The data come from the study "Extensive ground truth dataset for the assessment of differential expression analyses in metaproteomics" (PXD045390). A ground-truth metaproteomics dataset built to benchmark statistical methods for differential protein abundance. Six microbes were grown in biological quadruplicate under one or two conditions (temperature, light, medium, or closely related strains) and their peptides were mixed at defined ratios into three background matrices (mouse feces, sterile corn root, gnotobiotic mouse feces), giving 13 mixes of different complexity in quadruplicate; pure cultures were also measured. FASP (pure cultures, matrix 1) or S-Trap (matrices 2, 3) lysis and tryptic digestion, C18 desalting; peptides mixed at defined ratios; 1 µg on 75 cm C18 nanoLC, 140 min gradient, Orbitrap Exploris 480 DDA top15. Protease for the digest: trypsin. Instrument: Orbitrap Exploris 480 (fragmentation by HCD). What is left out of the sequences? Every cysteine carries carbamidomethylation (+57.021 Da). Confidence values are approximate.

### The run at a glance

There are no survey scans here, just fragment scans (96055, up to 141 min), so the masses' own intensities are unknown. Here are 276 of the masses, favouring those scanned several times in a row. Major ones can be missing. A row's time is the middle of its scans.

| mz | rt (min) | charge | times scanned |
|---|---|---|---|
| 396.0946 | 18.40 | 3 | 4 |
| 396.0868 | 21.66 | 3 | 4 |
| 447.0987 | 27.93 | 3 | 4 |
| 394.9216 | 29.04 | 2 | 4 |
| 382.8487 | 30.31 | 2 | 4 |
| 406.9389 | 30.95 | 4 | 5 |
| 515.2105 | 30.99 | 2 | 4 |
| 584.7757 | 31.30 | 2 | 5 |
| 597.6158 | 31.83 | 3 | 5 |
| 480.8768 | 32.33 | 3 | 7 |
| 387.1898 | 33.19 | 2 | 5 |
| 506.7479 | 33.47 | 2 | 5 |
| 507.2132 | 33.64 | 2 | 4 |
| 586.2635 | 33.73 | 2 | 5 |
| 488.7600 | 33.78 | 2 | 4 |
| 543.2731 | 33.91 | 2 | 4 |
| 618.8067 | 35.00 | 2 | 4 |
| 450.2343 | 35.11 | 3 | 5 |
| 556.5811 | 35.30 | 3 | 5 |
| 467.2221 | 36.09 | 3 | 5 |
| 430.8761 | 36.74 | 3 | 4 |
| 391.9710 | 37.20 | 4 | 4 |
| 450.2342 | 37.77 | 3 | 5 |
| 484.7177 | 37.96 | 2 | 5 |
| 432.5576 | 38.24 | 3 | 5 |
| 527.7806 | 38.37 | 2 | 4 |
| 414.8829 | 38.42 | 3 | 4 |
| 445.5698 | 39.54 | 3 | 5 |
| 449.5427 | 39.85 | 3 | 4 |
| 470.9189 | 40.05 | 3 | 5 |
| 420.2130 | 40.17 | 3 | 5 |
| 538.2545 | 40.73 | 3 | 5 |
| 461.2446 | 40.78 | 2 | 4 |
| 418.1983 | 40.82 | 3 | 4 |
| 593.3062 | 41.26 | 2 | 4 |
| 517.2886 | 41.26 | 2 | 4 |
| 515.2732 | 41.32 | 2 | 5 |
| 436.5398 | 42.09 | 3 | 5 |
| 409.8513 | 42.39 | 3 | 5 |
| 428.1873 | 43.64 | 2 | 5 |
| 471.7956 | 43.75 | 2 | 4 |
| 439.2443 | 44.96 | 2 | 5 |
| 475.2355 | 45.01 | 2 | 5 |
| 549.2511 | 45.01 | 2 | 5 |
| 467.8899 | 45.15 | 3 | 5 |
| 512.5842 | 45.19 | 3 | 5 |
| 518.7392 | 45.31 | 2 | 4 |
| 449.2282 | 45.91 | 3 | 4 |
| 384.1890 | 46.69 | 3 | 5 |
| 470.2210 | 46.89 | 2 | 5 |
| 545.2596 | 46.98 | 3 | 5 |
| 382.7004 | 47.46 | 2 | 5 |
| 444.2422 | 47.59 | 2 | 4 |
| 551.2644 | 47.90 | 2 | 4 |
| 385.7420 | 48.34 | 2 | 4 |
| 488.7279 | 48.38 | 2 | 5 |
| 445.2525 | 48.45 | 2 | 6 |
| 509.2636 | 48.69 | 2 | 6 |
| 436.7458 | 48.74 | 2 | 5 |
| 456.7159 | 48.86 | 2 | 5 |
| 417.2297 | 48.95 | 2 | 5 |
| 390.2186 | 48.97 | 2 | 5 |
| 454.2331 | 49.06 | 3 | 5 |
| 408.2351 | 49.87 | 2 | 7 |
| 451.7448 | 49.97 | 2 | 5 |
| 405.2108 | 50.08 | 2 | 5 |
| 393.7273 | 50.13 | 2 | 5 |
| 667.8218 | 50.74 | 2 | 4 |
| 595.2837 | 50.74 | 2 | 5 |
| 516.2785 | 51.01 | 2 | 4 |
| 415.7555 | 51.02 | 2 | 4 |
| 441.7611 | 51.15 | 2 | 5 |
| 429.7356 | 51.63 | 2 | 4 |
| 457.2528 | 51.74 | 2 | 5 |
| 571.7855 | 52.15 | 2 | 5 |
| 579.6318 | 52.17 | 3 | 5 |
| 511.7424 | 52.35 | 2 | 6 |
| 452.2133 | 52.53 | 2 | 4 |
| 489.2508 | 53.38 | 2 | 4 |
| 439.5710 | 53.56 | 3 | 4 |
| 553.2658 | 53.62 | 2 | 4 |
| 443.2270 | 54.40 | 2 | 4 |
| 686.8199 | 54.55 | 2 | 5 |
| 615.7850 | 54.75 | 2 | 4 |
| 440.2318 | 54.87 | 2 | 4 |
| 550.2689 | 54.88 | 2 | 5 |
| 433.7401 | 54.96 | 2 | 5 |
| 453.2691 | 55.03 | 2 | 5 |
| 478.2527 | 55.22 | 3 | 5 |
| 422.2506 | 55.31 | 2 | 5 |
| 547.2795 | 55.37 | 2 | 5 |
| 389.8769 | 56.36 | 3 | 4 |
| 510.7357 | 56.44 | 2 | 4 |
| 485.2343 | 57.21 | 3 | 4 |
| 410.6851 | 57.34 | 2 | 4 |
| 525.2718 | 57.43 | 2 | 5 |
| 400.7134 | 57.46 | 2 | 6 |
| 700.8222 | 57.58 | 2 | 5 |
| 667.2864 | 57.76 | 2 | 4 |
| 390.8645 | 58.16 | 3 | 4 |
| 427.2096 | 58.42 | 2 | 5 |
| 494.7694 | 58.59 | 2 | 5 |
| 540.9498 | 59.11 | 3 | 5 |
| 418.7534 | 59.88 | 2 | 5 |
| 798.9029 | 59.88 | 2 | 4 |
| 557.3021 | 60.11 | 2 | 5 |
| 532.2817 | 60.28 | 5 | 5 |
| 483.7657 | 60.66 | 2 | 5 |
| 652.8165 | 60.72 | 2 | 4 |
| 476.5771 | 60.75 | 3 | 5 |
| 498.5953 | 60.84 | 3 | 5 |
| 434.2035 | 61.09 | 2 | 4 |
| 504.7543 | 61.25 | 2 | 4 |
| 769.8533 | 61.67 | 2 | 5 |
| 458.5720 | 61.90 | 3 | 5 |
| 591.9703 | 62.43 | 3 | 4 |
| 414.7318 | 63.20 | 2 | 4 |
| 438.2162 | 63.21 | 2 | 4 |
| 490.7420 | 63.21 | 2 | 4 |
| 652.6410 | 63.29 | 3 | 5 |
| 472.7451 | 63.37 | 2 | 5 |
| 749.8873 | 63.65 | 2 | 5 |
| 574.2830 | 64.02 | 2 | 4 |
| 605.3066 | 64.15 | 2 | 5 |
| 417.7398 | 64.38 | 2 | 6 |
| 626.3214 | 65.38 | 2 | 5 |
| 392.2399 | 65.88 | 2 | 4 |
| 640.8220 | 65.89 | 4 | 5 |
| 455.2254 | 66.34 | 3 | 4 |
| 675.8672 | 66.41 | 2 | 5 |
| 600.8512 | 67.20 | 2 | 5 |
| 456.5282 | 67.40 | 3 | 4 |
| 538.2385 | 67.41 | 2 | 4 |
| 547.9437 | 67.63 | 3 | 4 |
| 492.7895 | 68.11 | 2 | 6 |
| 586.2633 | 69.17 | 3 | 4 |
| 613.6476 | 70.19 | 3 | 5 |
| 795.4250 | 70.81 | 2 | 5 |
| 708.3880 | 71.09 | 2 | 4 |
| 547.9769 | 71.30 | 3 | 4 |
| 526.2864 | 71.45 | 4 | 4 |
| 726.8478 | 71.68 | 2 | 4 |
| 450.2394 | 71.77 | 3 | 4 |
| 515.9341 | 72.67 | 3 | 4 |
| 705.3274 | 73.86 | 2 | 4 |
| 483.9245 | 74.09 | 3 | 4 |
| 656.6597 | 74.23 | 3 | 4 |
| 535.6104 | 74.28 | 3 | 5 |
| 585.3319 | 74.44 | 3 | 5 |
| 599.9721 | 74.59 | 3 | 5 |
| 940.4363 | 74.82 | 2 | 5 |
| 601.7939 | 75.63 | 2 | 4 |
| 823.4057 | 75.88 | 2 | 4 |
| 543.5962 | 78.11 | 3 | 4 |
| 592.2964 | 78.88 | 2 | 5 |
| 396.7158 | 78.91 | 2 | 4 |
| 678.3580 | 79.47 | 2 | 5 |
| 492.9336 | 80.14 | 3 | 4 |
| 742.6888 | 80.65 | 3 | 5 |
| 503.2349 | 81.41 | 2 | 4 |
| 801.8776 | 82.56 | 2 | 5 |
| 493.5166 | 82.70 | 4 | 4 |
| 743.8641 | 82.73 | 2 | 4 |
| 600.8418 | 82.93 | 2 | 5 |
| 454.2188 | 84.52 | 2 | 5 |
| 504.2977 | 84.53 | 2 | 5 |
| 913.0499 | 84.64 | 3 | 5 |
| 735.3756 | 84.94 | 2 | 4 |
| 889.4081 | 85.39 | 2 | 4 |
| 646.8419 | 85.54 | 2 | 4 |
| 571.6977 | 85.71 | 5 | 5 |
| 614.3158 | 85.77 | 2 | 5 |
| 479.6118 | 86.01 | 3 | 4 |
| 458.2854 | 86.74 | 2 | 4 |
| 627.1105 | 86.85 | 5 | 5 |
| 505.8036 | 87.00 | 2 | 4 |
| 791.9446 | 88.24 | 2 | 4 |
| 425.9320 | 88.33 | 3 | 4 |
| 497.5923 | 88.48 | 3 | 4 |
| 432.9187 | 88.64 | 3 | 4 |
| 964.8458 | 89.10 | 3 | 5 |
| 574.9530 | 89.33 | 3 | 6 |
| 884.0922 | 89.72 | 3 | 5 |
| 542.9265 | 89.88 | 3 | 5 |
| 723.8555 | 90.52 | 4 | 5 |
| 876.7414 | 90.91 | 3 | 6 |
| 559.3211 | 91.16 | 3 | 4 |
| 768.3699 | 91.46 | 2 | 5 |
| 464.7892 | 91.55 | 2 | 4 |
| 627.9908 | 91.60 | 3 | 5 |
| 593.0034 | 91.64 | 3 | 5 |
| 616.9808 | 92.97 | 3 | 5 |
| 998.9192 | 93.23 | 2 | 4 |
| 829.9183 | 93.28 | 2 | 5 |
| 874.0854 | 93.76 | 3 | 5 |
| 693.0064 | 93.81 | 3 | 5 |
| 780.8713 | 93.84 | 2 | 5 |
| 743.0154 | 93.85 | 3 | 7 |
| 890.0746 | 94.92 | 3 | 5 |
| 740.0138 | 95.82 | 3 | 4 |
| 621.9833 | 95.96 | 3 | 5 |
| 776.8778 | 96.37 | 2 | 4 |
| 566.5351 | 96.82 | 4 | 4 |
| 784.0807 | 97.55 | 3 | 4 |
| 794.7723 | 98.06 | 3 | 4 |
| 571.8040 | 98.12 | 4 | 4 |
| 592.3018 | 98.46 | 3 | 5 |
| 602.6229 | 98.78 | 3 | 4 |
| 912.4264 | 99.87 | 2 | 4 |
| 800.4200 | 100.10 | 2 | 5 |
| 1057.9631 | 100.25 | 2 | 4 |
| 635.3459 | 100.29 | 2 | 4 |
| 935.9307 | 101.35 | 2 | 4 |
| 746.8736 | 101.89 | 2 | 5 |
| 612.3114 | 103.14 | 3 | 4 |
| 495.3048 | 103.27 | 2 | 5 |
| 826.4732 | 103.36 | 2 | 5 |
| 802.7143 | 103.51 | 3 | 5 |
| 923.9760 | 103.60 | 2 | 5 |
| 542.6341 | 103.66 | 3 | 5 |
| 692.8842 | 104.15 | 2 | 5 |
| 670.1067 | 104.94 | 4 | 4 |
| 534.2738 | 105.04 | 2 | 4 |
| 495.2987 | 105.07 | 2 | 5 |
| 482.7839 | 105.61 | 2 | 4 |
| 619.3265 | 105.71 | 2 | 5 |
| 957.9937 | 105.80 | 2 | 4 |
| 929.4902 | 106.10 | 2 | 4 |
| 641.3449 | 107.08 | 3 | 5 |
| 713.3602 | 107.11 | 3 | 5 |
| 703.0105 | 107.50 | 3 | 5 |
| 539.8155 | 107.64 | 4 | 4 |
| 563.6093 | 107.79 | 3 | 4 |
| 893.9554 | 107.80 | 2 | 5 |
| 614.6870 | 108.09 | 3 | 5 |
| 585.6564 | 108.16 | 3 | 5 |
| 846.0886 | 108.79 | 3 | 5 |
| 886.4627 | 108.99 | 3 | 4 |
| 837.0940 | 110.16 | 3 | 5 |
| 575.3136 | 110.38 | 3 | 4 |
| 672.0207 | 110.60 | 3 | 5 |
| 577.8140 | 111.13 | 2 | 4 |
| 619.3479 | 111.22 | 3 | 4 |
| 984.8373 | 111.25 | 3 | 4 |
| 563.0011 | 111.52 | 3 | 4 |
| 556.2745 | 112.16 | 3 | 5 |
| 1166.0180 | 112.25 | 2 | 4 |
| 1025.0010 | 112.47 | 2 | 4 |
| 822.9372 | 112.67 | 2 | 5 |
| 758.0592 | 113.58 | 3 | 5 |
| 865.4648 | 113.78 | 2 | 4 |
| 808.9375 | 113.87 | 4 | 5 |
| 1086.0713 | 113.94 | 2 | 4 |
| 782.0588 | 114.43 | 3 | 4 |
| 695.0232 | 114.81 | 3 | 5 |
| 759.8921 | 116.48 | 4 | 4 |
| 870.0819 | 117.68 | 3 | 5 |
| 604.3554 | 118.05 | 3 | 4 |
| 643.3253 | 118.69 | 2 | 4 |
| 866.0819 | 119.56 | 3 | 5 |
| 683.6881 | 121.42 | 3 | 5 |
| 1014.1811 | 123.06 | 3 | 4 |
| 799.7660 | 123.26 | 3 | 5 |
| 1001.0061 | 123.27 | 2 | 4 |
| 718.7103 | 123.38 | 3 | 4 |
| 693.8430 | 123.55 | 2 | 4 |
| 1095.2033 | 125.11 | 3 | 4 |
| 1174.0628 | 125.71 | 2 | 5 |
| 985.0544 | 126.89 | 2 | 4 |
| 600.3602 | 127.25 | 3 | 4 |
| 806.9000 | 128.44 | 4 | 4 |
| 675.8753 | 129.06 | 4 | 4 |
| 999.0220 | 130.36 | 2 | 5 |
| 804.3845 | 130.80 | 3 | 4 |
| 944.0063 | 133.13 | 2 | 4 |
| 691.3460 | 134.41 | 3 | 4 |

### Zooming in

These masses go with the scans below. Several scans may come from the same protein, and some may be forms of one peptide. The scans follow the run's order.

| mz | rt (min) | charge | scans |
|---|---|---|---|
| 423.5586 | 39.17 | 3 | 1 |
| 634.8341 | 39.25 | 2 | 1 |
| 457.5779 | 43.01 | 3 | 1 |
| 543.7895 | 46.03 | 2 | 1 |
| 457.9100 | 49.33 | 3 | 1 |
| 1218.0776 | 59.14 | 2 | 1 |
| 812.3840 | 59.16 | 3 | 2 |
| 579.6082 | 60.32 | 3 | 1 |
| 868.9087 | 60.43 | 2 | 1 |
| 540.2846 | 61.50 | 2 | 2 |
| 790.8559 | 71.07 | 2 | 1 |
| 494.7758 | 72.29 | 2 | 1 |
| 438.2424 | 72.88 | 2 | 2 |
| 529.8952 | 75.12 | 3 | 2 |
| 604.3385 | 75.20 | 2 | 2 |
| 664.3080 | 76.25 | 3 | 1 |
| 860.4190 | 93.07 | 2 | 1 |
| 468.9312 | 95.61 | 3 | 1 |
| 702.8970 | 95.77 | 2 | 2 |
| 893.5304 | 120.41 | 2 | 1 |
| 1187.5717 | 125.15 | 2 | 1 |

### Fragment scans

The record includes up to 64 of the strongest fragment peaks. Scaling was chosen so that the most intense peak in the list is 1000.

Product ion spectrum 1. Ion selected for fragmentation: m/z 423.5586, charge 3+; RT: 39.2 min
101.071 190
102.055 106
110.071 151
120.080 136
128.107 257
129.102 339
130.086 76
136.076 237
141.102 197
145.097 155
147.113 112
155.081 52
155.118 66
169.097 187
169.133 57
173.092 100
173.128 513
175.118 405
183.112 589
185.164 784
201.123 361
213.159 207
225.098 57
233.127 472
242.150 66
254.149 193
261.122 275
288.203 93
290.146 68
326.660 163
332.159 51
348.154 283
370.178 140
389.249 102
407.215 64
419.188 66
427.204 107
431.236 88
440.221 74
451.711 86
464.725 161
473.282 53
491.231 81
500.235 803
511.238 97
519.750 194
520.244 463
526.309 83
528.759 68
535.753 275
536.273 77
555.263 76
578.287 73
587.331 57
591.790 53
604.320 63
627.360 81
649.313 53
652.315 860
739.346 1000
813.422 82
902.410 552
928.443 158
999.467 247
What it could be:
#1 VIQN[Deamidated]GETHTIR (confidence 99%)
Annotation:
- 101.071: imm. Q
- 102.055: imm. E
- 110.071: imm. H
- 175.118: y1
- 185.164: a2
- 213.159: b2
- 288.203: y2
- 389.249: y3
- 407.215: y7^2
- 464.725: y8^2
- 491.231: b9^2
- 519.750: y9-H2O^2
- 520.244: y9-NH3^2
- 526.309: y4
- 528.759: y9^2
- 627.360: y5
- 813.422: y7
- 928.443: y8

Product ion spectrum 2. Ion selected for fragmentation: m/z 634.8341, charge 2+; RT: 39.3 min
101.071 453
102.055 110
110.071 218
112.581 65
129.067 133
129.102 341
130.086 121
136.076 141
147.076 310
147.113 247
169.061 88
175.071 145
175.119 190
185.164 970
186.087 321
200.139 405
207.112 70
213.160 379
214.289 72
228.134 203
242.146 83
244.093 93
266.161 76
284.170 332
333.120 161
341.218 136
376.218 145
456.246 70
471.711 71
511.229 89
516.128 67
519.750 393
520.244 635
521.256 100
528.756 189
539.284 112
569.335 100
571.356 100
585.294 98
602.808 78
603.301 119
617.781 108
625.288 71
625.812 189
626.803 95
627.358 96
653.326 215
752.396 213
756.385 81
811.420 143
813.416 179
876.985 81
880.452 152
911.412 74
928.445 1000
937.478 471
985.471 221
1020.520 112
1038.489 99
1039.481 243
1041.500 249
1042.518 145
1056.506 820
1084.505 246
Same neutral mass as scan 1, at another charge and at about the same time. Recurring here: scan 1's b2, y1, y5, y7, y8 and y9^2.
What it could be:
#1 VIQN[Deamidated]GETHTIR (confidence 99%)
Annotation:
- 101.071: imm. Q
- 102.055: imm. E
- 110.071: imm. H
- 175.119: y1
- 185.164: a2
- 213.160: b2
- 244.093: int QN[Deamidated]
- 341.218: b3
- 456.246: b4
- 519.750: y9-H2O^2
- 520.244: y9-NH3^2
- 528.756: y9^2
- 585.294: y10^2
- 625.288: b6-NH3
- 627.358: y5
- 813.416: y7
- 911.412: y8-NH3
- 928.445: y8
- 1038.489: y9-H2O
- 1039.481: y9-NH3
- 1056.506: y9

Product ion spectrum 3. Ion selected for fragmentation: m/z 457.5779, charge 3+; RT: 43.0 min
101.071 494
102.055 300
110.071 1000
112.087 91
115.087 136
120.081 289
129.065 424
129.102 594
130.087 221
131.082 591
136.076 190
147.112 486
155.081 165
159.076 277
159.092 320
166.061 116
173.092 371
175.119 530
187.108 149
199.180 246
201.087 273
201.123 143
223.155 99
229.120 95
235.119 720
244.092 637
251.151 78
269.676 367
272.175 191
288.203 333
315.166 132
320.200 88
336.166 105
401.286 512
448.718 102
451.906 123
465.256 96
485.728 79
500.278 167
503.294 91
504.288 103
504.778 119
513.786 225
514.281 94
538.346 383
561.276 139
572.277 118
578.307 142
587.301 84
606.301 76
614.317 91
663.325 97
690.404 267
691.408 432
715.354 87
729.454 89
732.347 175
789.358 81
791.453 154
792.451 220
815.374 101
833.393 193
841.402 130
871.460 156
What it could be:
#1 QRFENGTHILR (confidence 90%)
Annotation:
- 101.071: a1
- 102.055: imm. E
- 110.071: imm. H
- 112.087: imm. R-NH3
- 120.081: imm. F
- 175.119: y1
- 269.676: y4^2
- 288.203: y2
- 320.200: y5^2
- 401.286: y3
- 451.906: prec-NH3^3
- 485.728: b8^2
- 538.346: y4
- 561.276: b4
- 732.347: b6
- 792.451: y7-H2O
- 815.374: b7-H2O
- 833.393: b7

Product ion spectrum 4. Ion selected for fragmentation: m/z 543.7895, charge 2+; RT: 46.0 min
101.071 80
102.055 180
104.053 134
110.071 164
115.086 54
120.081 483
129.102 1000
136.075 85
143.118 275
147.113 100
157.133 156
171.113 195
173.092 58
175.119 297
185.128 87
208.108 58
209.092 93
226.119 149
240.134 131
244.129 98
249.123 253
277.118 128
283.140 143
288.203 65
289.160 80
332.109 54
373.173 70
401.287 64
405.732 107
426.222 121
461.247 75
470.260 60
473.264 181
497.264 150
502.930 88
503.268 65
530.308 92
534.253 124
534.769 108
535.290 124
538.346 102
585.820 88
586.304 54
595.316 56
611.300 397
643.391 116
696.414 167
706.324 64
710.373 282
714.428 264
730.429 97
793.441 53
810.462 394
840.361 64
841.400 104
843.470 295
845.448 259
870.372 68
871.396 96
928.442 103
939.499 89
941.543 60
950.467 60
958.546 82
Compared with scan 3, the neutral mass is about 284.15 Da lighter. Shared peaks include scan 3's y1, y2, y3 and y4.
What it could be:
#1 FENGTHILR (confidence 99%)
Annotation:
- 102.055: imm. E
- 110.071: imm. H
- 120.081: imm. F
- 175.119: y1
- 249.123: a2
- 277.118: b2
- 288.203: y2
- 401.287: y3
- 405.732: y7^2
- 461.247: y8-H2O^2
- 538.346: y4
- 696.414: y6
- 810.462: y7
- 939.499: y8
Another precursor seems to contribute: VAEKPGQLSSDESMVNAHNR/4 at m/z 543.01, with b2 171.113, y2 289.160, y3 426.222, y5 611.300, y6 710.373, y8 928.442

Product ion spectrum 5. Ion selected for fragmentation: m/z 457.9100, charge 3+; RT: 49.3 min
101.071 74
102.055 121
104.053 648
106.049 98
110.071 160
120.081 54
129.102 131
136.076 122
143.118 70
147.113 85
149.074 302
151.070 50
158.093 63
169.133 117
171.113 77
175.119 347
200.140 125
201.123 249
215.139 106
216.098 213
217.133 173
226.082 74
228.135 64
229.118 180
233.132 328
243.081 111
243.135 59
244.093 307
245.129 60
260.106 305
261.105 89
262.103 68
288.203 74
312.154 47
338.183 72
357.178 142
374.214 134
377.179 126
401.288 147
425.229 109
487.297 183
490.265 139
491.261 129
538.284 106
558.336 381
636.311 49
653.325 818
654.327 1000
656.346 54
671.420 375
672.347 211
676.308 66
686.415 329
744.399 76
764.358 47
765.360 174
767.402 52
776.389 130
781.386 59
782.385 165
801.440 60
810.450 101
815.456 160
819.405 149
What it could be:
#1 QRFEN[Deamidated]GTHILR (confidence 40%)
Annotation:
- 101.071: a1
- 102.055: imm. E
- 110.071: imm. H
- 120.081: imm. F
- 158.093: y1-NH3
- 175.119: y1
- 288.203: y2
- 401.288: y3
- 676.308: b5

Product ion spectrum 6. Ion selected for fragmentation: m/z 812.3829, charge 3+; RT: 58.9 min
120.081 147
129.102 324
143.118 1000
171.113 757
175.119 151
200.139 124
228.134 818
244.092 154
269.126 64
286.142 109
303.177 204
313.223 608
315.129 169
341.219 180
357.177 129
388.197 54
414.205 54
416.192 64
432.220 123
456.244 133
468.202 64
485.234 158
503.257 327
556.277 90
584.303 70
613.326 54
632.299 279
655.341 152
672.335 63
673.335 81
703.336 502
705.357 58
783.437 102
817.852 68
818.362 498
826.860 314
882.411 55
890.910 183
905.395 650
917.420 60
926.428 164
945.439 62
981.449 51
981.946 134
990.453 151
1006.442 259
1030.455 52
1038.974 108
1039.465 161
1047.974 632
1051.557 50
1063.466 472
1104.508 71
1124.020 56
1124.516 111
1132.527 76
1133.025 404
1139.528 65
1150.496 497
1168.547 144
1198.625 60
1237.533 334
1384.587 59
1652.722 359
What it could be:
#1 VAGIDQAKPGNFSSGTSDAEAEQR (confidence 99%)
Annotation:
- 120.081: imm. F
- 143.118: a2
- 171.113: b2
- 175.119: y1
- 200.139: a3
- 228.134: b3
- 244.092: int DQ
- 269.126: int PGN
- 286.142: int GID
- 303.177: y2
- 313.223: a4
- 315.129: int DQA
- 341.219: b4
- 357.177: int IDQ
- 414.205: y3-H2O
- 416.192: int PGNF
- 432.220: y3
- 456.244: b5
- 503.257: y4
- 584.303: b6
- 632.299: y5
- 655.341: b7
- 703.336: y6
- 783.437: b8
- 817.852: y16-H2O^2
- 818.362: y7
- 826.860: y16^2
- 890.910: y17^2
- 905.395: y8
- 917.420: y18-H2O^2
- 926.428: y18^2
- 981.449: y19-H2O^2
- 981.946: y19-NH3^2
- 990.453: y19^2
- 1006.442: y9
- 1038.974: y20-H2O^2
- 1039.465: y20-NH3^2
- 1047.974: y20^2
- 1051.557: b11
- 1063.466: y10
- 1104.508: y21^2
- 1124.020: y22-H2O^2
- 1124.516: y22-NH3^2
- 1133.025: y22^2
- 1150.496: y11
- 1168.547: y23^2
- 1198.625: b12
- 1237.533: y12
- 1384.587: y13
- 1652.722: y16

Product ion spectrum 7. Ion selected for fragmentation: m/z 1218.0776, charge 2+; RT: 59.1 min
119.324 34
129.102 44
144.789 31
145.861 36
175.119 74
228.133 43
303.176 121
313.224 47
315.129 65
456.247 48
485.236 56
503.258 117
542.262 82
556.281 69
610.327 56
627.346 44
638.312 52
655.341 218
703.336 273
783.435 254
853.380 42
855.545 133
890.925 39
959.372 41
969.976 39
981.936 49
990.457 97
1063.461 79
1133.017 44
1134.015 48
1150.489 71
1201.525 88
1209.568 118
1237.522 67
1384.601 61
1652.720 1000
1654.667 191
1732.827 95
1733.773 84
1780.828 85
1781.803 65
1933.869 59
Same neutral mass as scan 6, at another charge and at about the same time. Recurring here: that scan's y10, y11, y12, y13, y16, y17^2, y19^2 and y22^2.
What it could be:
#1 VAGIDQAKPGNFSSGTSDAEAEQR (confidence 99%)
Annotation:
- 175.119: y1
- 228.133: b3
- 303.176: y2
- 315.129: int DQA
- 456.247: b5
- 503.258: y4
- 627.346: a7
- 638.312: b7-NH3
- 655.341: b7
- 703.336: y6
- 783.435: b8
- 890.925: y17^2
- 981.936: y19-NH3^2
- 990.457: y19^2
- 1063.461: y10
- 1133.017: y22^2
- 1150.489: y11
- 1209.568: prec-NH3^2
- 1237.522: y12
- 1384.601: y13
- 1652.720: y16
- 1732.827: b18
- 1780.828: y17

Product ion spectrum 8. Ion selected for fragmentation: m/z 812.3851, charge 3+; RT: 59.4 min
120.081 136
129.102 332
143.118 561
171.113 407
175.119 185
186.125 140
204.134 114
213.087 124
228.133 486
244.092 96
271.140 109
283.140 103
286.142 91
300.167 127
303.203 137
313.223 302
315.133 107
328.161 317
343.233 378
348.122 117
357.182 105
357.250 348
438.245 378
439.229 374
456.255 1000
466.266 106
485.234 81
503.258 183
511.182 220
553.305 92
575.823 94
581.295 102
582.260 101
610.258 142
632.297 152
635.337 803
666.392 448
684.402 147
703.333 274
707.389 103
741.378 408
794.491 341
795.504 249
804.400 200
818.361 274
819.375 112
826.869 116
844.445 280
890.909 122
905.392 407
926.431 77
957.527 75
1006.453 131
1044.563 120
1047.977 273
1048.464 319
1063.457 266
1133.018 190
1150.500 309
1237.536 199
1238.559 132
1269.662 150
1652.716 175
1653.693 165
Same precursor as scan 6 and at about the same time. The peaks in common include that scan's y11, y12, y16, y16^2, y17^2, y18^2, y20^2 and y22^2.
What it could be:
#1 VAGIDQAKPGNFSSGTSDAEAEQR (confidence 99%)
Annotation:
- 120.081: imm. F
- 143.118: a2
- 171.113: b2
- 175.119: y1
- 228.133: b3
- 286.142: int GID
- 503.258: y4
- 610.258: y12-H2O^2
- 632.297: y5
- 703.333: y6
- 818.361: y7
- 826.869: y16^2
- 890.909: y17^2
- 905.392: y8
- 926.431: y18^2
- 1006.453: y9
- 1047.977: y20^2
- 1063.457: y10
- 1133.018: y22^2
- 1150.500: y11
- 1237.536: y12
- 1652.716: y16

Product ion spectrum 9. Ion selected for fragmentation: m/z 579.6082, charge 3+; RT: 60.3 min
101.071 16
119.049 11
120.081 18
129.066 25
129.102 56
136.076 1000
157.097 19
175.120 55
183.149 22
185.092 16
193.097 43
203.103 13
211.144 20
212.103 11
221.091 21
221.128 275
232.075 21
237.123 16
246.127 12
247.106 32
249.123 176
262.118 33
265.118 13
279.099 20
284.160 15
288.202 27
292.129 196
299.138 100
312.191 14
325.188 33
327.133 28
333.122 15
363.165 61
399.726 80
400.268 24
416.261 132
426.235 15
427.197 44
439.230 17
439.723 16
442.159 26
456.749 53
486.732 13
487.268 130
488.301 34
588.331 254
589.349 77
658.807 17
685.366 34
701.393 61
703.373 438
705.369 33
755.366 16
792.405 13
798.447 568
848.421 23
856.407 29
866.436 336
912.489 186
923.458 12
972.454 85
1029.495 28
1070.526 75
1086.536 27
What it could be:
#1 GVYTACLPCAEDPKR (confidence 90%)
Annotation:
- 129.102: a2
- 136.076: imm. Y
- 157.097: b2
- 175.120: y1
- 333.122: int TAC
- 400.268: y3
- 486.732: y8^2
- 658.807: y11^2
- 972.454: y8
Another precursor seems to contribute: AGYYDTAGALR/2 at m/z 579.28, with b2 129.066, y2 288.202, b3 292.129, y4 416.261, y7 703.373, y8 866.436, y9 1029.495

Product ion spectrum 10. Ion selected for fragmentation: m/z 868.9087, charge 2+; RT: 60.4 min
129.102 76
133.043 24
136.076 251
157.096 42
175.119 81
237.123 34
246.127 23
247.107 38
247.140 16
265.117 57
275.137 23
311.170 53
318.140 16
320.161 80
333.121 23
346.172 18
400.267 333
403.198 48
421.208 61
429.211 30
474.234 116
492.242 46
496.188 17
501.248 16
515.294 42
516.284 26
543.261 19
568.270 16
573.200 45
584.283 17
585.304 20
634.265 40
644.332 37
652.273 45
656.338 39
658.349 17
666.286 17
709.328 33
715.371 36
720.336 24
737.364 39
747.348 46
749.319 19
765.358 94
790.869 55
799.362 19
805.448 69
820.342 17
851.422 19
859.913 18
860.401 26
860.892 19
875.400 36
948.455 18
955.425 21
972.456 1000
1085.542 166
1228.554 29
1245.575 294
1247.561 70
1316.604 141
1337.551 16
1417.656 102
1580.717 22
Same neutral mass as scan 9, in a different charge state and at about the same time. The peaks in common include that scan's b2, y1, y3 and y8.
What it could be:
#1 GVYTACLPCAEDPKR (confidence 99%)
Annotation:
- 129.102: a2
- 133.043: imm. C(cam)
- 136.076: imm. Y
- 157.096: b2
- 175.119: y1
- 237.123: int YT-CO
- 247.107: int YT-H2O
- 265.117: int YT
- 320.161: b3
- 333.121: int TAC
- 400.267: y3
- 403.198: b4-H2O
- 421.208: b4
- 474.234: b5-H2O
- 492.242: b5
- 496.188: int YTAC
- 515.294: y4
- 573.200: int PCAED
- 634.265: b6-H2O
- 644.332: y5
- 652.273: b6
- 709.328: y12^2
- 715.371: y6
- 737.364: a7
- 747.348: b7-H2O
- 765.358: b7
- 790.869: y13^2
- 859.913: prec-H2O^2
- 860.401: prec-NH3^2
- 875.400: y7
- 955.425: y8-NH3
- 972.456: y8
- 1085.542: y9
- 1228.554: y10-NH3
- 1245.575: y10
- 1316.604: y11
- 1337.551: b12
- 1417.656: y12
- 1580.717: y13

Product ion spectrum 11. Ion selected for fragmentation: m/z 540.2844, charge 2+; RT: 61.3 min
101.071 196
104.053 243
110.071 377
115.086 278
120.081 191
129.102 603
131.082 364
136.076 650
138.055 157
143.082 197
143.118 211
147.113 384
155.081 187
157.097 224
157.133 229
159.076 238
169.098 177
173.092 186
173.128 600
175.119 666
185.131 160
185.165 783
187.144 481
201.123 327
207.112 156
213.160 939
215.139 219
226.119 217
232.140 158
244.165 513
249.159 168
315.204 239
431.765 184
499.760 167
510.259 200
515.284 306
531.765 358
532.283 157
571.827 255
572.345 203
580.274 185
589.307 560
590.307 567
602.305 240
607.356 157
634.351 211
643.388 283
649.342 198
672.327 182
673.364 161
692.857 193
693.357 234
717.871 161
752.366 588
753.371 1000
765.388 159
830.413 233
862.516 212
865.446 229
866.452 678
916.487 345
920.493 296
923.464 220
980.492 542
What it could be:
#1 VGGTMM[Oxidation]ILNK (confidence 90%)
#2 VGGTM[Oxidation]MILNK (confidence 10%)
Annotation for the leading candidate:
- 104.053: imm. M
- 129.102: a2
- 147.113: y1
- 157.097: b2
- 531.765: prec-NH3^2
- 634.351: y5
- 765.388: y6
- 866.452: y7
- 916.487: y9-CH4SO
- 923.464: y8
- 980.492: y9
Another precursor seems to contribute: VLIYGAGTAGR/2 at m/z 539.31, with y1 175.119, b2 213.160, y2 232.140, y6 532.283, y7 589.307, y8 752.366, y9 865.446

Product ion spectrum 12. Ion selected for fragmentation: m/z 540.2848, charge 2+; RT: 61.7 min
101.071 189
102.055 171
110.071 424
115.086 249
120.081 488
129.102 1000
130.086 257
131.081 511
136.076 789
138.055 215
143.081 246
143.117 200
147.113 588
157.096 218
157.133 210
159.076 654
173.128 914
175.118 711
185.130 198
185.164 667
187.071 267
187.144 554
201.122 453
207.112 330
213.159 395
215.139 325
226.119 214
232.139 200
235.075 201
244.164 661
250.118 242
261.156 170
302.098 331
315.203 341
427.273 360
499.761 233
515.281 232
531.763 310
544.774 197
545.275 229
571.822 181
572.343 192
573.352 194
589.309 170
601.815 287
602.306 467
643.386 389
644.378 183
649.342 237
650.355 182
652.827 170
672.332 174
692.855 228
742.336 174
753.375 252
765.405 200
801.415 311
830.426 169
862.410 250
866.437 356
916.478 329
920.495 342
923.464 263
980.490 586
The same precursor as scan 11 and at about the same time. Recurring here: that scan's b2, y1, y6, y7, y8 and y9.
What it could be:
#1 VGGTMM[Oxidation]ILNK (confidence 65%)
#2 VGGTM[Oxidation]MILNK (confidence 35%)
Annotation for the leading candidate:
- 129.102: a2
- 130.086: y1-NH3
- 147.113: y1
- 157.096: b2
- 261.156: y2
- 531.763: prec-NH3^2
- 765.405: y6
- 801.415: b8-H2O
- 866.437: y7
- 923.464: y8
- 980.490: y9

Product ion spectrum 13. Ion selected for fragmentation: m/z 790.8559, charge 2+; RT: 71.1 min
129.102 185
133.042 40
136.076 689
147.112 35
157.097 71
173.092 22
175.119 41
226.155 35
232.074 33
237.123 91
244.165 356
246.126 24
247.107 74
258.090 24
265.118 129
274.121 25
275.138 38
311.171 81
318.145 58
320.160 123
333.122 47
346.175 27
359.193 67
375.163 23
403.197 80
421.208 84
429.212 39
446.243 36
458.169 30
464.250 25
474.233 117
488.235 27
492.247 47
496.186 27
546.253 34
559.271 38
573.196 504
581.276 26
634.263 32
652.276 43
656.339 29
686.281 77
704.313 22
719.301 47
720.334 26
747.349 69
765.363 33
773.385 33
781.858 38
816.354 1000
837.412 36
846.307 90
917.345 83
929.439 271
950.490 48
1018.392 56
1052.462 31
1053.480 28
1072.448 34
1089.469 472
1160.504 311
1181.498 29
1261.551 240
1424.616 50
Against scan 9, the neutral mass is about 156.11 Da lighter. The peaks in common include scan 9's b2. Shifted by that mass: scan 9's y3 to 244.165 (y2 here), y8 to 816.354 (y7 here).
What it could be:
#1 GVYTACLPCAEDPK (confidence 99%)
Annotation:
- 129.102: a2
- 133.042: imm. C(cam)
- 136.076: imm. Y
- 147.112: y1
- 157.097: b2
- 173.092: int TA
- 226.155: y2-H2O
- 232.074: int AC
- 237.123: int YT-CO
- 244.165: y2
- 246.126: int CL-CO
- 247.107: int YT-H2O
- 258.090: int PC
- 265.118: int YT
- 274.121: int CL
- 320.160: b3
- 333.122: int TAC
- 359.193: y3
- 403.197: b4-H2O
- 421.208: b4
- 458.169: int PCAE
- 464.250: a5
- 474.233: b5-H2O
- 488.235: y4
- 492.247: b5
- 496.186: int YTAC
- 559.271: y5
- 573.196: int PCAED
- 634.263: b6-H2O
- 652.276: b6
- 719.301: y6
- 747.349: b7-H2O
- 765.363: b7
- 781.858: prec-H2O^2
- 816.354: y7
- 929.439: y8
- 1072.448: y9-NH3
- 1089.469: y9
- 1160.504: y10
- 1261.551: y11
- 1424.616: y12

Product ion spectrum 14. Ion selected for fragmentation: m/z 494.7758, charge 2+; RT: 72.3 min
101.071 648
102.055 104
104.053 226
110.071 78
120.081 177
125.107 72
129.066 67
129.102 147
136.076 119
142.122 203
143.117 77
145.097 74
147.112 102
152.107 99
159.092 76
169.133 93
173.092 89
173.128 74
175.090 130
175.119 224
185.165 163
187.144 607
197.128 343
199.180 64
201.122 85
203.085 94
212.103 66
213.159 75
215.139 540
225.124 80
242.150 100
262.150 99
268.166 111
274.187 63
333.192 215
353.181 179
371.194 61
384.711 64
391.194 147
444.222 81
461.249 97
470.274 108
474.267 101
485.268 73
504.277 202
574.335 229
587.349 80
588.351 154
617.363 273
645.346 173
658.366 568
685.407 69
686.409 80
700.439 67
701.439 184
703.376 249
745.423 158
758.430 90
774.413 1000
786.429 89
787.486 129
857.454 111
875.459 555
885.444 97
What it could be:
#1 LTAELQWK (confidence 99%)
Annotation:
- 101.071: imm. Q
- 102.055: imm. E
- 129.102: y1-H2O
- 147.112: y1
- 159.092: imm. W
- 187.144: a2
- 197.128: b2-H2O
- 215.139: b2
- 268.166: b3-H2O
- 333.192: y2
- 353.181: int ELQ-H2O
- 371.194: int ELQ
- 444.222: y3-NH3
- 461.249: y3
- 574.335: y4
- 703.376: y5
- 774.413: y6
- 857.454: y7-H2O
- 875.459: y7

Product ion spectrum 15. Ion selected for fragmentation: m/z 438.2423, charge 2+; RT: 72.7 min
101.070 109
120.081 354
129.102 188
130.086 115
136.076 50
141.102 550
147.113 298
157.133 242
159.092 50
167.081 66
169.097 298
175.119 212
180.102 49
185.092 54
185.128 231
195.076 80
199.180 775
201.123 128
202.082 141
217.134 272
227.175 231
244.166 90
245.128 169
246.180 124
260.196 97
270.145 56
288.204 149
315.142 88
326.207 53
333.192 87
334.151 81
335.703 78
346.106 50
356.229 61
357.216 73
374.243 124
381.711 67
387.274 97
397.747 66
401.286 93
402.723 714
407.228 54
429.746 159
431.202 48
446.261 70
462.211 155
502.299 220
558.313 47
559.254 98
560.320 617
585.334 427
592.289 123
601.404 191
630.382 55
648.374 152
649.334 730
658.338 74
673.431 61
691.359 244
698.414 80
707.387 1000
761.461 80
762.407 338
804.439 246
What it could be:
#1 APFWQVK (confidence 99%)
Annotation:
- 101.070: imm. Q
- 120.081: imm. F
- 129.102: y1-H2O
- 130.086: y1-NH3
- 141.102: a2
- 147.113: y1
- 159.092: imm. W
- 169.097: b2
- 246.180: y2
- 356.229: y3-H2O
- 357.216: y3-NH3
- 374.243: y3
- 402.723: y6^2
- 462.211: int FWQ
- 560.320: y4
- 658.338: int PFWQV
- 707.387: y5
- 804.439: y6

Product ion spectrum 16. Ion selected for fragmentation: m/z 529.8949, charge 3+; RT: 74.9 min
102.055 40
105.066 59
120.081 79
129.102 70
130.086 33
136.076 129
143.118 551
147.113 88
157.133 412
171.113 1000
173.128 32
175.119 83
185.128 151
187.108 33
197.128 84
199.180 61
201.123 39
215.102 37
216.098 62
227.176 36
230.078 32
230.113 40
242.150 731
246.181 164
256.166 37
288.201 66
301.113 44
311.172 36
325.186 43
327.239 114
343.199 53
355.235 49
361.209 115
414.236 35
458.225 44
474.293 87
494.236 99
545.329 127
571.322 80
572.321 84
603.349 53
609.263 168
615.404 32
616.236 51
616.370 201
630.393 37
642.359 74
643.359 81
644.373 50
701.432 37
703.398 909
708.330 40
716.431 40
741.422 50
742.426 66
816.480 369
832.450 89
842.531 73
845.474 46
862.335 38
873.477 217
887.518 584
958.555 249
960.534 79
What it could be:
#1 THDDFYTVDGFDR (confidence 90%)
Annotation:
- 120.081: imm. F
- 136.076: imm. Y
- 175.119: y1
- 494.236: y4
- 609.263: y5
- 616.236: b5
- 708.330: y6
- 862.335: b7-H2O
Another precursor seems to contribute: VAALSAAIDVK/2 at m/z 529.32, with y1 147.113, b2 171.113, b3 242.150, y2 246.181, b4 355.235, y3 361.209, y4 474.293, y5 545.329, y6 616.370, y7 703.398, y8 816.480, y9 887.518, y10 958.555

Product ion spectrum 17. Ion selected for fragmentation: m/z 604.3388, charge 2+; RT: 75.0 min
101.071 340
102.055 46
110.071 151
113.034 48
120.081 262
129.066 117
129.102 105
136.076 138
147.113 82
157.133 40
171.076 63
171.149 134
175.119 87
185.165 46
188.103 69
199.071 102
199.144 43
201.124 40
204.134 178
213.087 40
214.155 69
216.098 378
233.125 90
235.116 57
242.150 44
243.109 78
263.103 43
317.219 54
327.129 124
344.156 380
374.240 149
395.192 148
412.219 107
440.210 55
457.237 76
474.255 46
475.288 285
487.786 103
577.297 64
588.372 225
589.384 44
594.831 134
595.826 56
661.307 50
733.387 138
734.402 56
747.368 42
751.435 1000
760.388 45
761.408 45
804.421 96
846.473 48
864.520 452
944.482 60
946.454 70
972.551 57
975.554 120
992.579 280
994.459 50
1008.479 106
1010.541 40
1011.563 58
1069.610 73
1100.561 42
What it could be:
#1 TNQIYLTGLGK (confidence 99%)
Annotation:
- 101.071: imm. Q
- 129.102: y1-H2O
- 136.076: imm. Y
- 147.113: y1
- 188.103: a2
- 199.071: b2-NH3
- 204.134: y2
- 214.155: int QI-CO
- 216.098: b2
- 242.150: int QI
- 243.109: int NQ
- 317.219: y3
- 327.129: b3-NH3
- 344.156: b3
- 374.240: y4
- 440.210: b4-NH3
- 457.237: b4
- 475.288: y5
- 487.786: y9-H2O^2
- 588.372: y6
- 595.826: prec-NH3^2
- 733.387: b6
- 734.402: y7-NH3
- 751.435: y7
- 864.520: y8
- 975.554: y9-NH3
- 992.579: y9

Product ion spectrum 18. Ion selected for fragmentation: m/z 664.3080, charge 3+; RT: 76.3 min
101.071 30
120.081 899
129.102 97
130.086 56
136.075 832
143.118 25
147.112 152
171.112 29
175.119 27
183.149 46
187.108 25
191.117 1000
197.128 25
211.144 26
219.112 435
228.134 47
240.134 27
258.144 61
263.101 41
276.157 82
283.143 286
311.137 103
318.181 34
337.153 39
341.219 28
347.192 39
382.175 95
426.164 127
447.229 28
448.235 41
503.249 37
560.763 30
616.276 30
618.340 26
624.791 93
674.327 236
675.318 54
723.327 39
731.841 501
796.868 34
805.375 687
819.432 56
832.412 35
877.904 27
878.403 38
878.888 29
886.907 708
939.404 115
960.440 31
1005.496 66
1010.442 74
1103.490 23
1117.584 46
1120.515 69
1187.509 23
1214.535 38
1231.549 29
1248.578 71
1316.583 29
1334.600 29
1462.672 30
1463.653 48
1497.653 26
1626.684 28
What it could be:
#1 AFYFDVQDADRTNTAEK (confidence 99%)
Annotation:
- 101.071: imm. Q
- 120.081: imm. F
- 129.102: y1-H2O
- 130.086: y1-NH3
- 136.075: imm. Y
- 147.112: y1
- 191.117: a2
- 219.112: b2
- 228.134: int VQ
- 258.144: y2-H2O
- 263.101: int FD
- 276.157: y2
- 283.143: int FY-CO
- 311.137: int FY
- 347.192: y3
- 382.175: b3
- 426.164: int YFD
- 448.235: y4
- 503.249: y9^2
- 560.763: y10^2
- 616.276: y11-NH3^2
- 624.791: y11^2
- 674.327: y12^2
- 723.327: y13-NH3^2
- 731.841: y13^2
- 796.868: y14-NH3^2
- 805.375: y14^2
- 819.432: y7
- 877.904: y15-H2O^2
- 878.403: y15-H2O^2 M+1
- 886.907: y15^2
- 960.440: y16^2
- 1005.496: y9
- 1103.490: y10-NH3
- 1120.515: y10
- 1231.549: y11-NH3
- 1248.578: y11
- 1462.672: y13

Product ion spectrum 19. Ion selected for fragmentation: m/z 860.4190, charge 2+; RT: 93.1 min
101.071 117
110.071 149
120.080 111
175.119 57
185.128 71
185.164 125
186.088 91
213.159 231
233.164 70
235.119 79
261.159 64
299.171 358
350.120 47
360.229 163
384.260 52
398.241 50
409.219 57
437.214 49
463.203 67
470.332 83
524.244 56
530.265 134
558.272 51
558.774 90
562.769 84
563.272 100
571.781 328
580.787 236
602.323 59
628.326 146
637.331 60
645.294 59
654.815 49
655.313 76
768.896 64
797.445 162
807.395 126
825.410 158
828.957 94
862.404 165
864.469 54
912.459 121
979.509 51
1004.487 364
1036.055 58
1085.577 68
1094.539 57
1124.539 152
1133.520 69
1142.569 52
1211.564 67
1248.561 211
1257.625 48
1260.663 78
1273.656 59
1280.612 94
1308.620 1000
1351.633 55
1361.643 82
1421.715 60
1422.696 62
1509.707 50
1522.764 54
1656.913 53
What it could be:
#1 MM[Oxidation]ALGNVELVSPDGNR at M+1 (confidence 30%)
#2 M[Oxidation]MALGNVELVSPDGNR at M+1 (confidence 20%)
Annotation for the leading candidate:
- 175.119: y1
- 350.120: b3
- 463.203: b4
- 558.272: y5
- 645.294: y6
- 1085.577: y10

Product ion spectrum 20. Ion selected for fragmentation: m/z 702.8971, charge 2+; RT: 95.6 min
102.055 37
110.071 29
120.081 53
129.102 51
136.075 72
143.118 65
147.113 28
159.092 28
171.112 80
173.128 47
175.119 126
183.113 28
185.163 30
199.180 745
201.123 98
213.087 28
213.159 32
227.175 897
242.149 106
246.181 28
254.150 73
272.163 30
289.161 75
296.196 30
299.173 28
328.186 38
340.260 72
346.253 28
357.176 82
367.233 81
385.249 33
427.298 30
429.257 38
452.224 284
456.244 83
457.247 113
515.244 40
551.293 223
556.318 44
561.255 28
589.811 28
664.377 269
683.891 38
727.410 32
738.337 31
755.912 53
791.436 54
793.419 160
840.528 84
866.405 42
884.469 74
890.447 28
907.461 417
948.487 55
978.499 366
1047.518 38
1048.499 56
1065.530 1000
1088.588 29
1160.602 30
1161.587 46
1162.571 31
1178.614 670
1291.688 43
What it could be:
#1 LLLSANELVYNR (confidence 99%)
Annotation:
- 102.055: imm. E
- 136.075: imm. Y
- 173.128: int LS-CO
- 175.119: y1
- 183.113: int LS-H2O
- 185.163: int LV-CO
- 199.180: a2
- 201.123: int LS
- 213.159: int LV
- 227.175: b2
- 254.150: int LSA-H2O
- 272.163: int LSA
- 289.161: y2
- 340.260: b3
- 357.176: int NEL
- 452.224: y3
- 456.244: int NELV
- 551.293: y4
- 589.811: y10^2
- 664.377: y5
- 793.419: y6
- 907.461: y7
- 978.499: y8
- 1047.518: y9-H2O
- 1048.499: y9-NH3
- 1065.530: y9
- 1160.602: y10-H2O
- 1161.587: y10-NH3
- 1178.614: y10
- 1291.688: y11

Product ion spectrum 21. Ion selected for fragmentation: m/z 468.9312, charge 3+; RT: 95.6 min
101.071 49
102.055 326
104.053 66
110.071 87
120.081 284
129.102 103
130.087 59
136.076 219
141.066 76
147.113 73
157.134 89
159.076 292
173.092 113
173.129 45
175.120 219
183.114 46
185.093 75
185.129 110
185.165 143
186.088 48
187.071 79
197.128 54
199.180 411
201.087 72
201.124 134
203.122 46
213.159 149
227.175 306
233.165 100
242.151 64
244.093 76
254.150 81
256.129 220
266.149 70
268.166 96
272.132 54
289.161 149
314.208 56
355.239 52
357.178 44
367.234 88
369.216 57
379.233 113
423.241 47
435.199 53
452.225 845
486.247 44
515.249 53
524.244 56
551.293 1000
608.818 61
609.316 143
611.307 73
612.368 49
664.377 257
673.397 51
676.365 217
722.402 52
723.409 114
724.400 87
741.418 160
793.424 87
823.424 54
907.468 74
Same neutral mass as scan 20, in a different charge state and at about the same time. The peaks in common include scan 20's b2, y1, y2, y3, y4, y5, y6 and y7.
What it could be:
#1 LLLSANELVYNR (confidence 99%)
Annotation:
- 102.055: imm. E
- 136.076: imm. Y
- 141.066: int SA-H2O
- 159.076: int SA
- 173.129: int LS-CO
- 175.120: y1
- 183.114: int LS-H2O
- 185.165: int LV-CO
- 186.088: int AN
- 199.180: a2
- 201.124: int LS
- 213.159: int LV
- 227.175: b2
- 244.093: int NE
- 272.132: y2-NH3
- 289.161: y2
- 314.208: int LLS
- 357.178: int NEL
- 435.199: y3-NH3
- 452.225: y3
- 551.293: y4
- 612.368: b6
- 664.377: y5
- 723.409: b7-H2O
- 724.400: b7-NH3
- 741.418: b7
- 793.424: y6
- 907.468: y7

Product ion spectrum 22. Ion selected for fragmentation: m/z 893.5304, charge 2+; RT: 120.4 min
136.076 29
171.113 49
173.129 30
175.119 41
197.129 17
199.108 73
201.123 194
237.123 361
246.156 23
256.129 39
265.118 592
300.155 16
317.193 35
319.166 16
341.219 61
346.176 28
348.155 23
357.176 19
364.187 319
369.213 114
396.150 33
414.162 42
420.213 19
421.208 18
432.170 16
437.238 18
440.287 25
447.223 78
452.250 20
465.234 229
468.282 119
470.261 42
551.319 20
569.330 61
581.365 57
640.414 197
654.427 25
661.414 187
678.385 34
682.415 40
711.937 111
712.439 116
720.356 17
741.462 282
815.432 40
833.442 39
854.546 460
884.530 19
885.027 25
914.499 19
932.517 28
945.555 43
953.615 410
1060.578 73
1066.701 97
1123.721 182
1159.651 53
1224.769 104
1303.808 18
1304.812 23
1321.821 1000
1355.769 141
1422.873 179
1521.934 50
What it could be:
#1 TYVTPTGLVITPLLAAR (confidence 99%)
Annotation:
- 136.076: imm. Y
- 171.113: int GL
- 173.129: int VT-CO
- 175.119: y1
- 199.108: int TP
- 201.123: int VT
- 237.123: a2
- 246.156: y2
- 256.129: int PTG
- 265.118: b2
- 300.155: int TPT
- 317.193: y3
- 346.176: b3-H2O
- 357.176: int TPTG
- 364.187: b3
- 369.213: int PTGL
- 437.238: a4
- 447.223: b4-H2O
- 465.234: b4
- 468.282: int PTGLV
- 581.365: int PTGLVI
- 640.414: y6
- 661.414: y13^2
- 711.937: y14^2
- 712.439: y14^2 M+1
- 720.356: b7
- 741.462: y7
- 815.432: b8-H2O
- 833.442: b8
- 854.546: y8
- 884.530: prec-H2O^2
- 885.027: prec-H2O^2 M+1
- 914.499: b9-H2O
- 932.517: b9
- 953.615: y9
- 1066.701: y10
- 1123.721: y11
- 1224.769: y12
- 1303.808: y13-H2O
- 1304.812: y13-H2O M+1
- 1321.821: y13
- 1422.873: y14
- 1521.934: y15

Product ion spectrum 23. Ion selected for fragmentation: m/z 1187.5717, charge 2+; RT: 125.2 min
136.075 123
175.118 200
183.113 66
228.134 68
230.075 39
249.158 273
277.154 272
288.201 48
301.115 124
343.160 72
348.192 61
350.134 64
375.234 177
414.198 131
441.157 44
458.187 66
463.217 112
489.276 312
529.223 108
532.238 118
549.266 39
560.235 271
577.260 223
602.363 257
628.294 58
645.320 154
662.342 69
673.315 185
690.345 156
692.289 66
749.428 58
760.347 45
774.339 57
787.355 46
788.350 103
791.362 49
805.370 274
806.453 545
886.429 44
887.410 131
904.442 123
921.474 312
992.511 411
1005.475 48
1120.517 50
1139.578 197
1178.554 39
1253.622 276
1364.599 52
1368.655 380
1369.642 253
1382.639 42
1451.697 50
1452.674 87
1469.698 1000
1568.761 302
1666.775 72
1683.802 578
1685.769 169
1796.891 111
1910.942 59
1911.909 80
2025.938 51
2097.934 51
What it could be:
#1 IYADNLDVTDNFADGFLNSLR at M+1 (confidence 90%)
Annotation:
- 136.075: imm. Y
- 175.118: y1
- 228.134: int NL
- 230.075: int DN
- 249.158: a2
- 277.154: b2
- 288.201: y2
- 301.115: int ADN
- 343.160: int DNL
- 348.192: b3
- 350.134: int YAD
- 375.234: y3
- 414.198: int ADNL
- 458.187: int DNLD
- 463.217: b4
- 489.276: y4
- 549.266: a5
- 560.235: b5-NH3
- 577.260: b5
- 602.363: y5
- 673.315: b6-NH3
- 690.345: b6
- 749.428: y6
- 787.355: b7-H2O
- 788.350: b7-NH3
- 805.370: b7
- 806.453: y7
- 886.429: b8-H2O
- 887.410: b8-NH3
- 904.442: b8
- 921.474: y8
- 992.511: y9
- 1005.475: b9
- 1120.517: b10
- 1139.578: y10
- 1178.554: prec-NH3^2
- 1253.622: y11
- 1364.599: b12-NH3
- 1368.655: y12
- 1451.697: y13-H2O
- 1452.674: b13
- 1469.698: y13
- 1568.761: y14
- 1666.775: y15-NH3
- 1683.802: y15
- 1796.891: y16
- 1910.942: y17
- 2025.938: y18

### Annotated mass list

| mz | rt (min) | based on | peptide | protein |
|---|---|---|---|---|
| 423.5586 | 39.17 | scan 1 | VIQN[Deamidated]GETHTIR | lptD |
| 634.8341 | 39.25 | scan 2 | VIQN[Deamidated]GETHTIR | lptD |
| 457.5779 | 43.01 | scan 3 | QRFENGTHILR | lptD |
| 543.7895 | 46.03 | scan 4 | FENGTHILR | lptD |
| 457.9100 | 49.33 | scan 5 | QRFEN[Deamidated]GTHILR (only a guess) | lptD, if the peptide is right |
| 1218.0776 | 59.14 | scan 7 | VAGIDQAKPGNFSSGTSDAEAEQR | lptD |
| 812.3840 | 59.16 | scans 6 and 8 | VAGIDQAKPGNFSSGTSDAEAEQR | lptD |
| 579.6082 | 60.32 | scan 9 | GVYTACLPCAEDPKR | lptD |
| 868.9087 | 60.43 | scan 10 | GVYTACLPCAEDPKR | lptD |
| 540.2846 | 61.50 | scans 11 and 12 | VGGTMM[Oxidation]ILNK (site uncertain) | lptD |
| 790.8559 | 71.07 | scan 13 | GVYTACLPCAEDPK | lptD |
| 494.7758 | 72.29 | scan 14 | LTAELQWK | lptD |
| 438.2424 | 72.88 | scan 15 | APFWQVK | lptD |
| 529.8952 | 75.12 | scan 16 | THDDFYTVDGFDR | lptD |
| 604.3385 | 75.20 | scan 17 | TNQIYLTGLGK | lptD |
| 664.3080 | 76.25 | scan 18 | AFYFDVQDADRTNTAEK | lptD |
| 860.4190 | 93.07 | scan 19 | MM[Oxidation]ALGNVELVSPDGNR at M+1 (only a guess) | lptD, if the peptide is right |
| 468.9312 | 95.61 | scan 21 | LLLSANELVYNR | lptD |
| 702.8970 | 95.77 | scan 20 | LLLSANELVYNR | lptD |
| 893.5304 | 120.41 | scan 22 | TYVTPTGLVITPLLAAR | lptD |
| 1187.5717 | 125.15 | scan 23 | IYADNLDVTDNFADGFLNSLR at M+1 | - |

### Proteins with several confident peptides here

- Scans 1, 2, 3, 4, 6, 7, 8, 9, 10, 11, 12, 13, 14, 15, 16, 17, 18, 20, 21 and 22: 14 peptides of LPS-assembly protein LptD (lptD, Q1MIZ8, Rhizobium johnstonii). These scans cover residues 53-64, 151-182, 186-196, 277-311, 355-365, 373-389, 425-437, 448-455 and 457-473 of its 775 residues. Scans 5 and 19 may belong here too.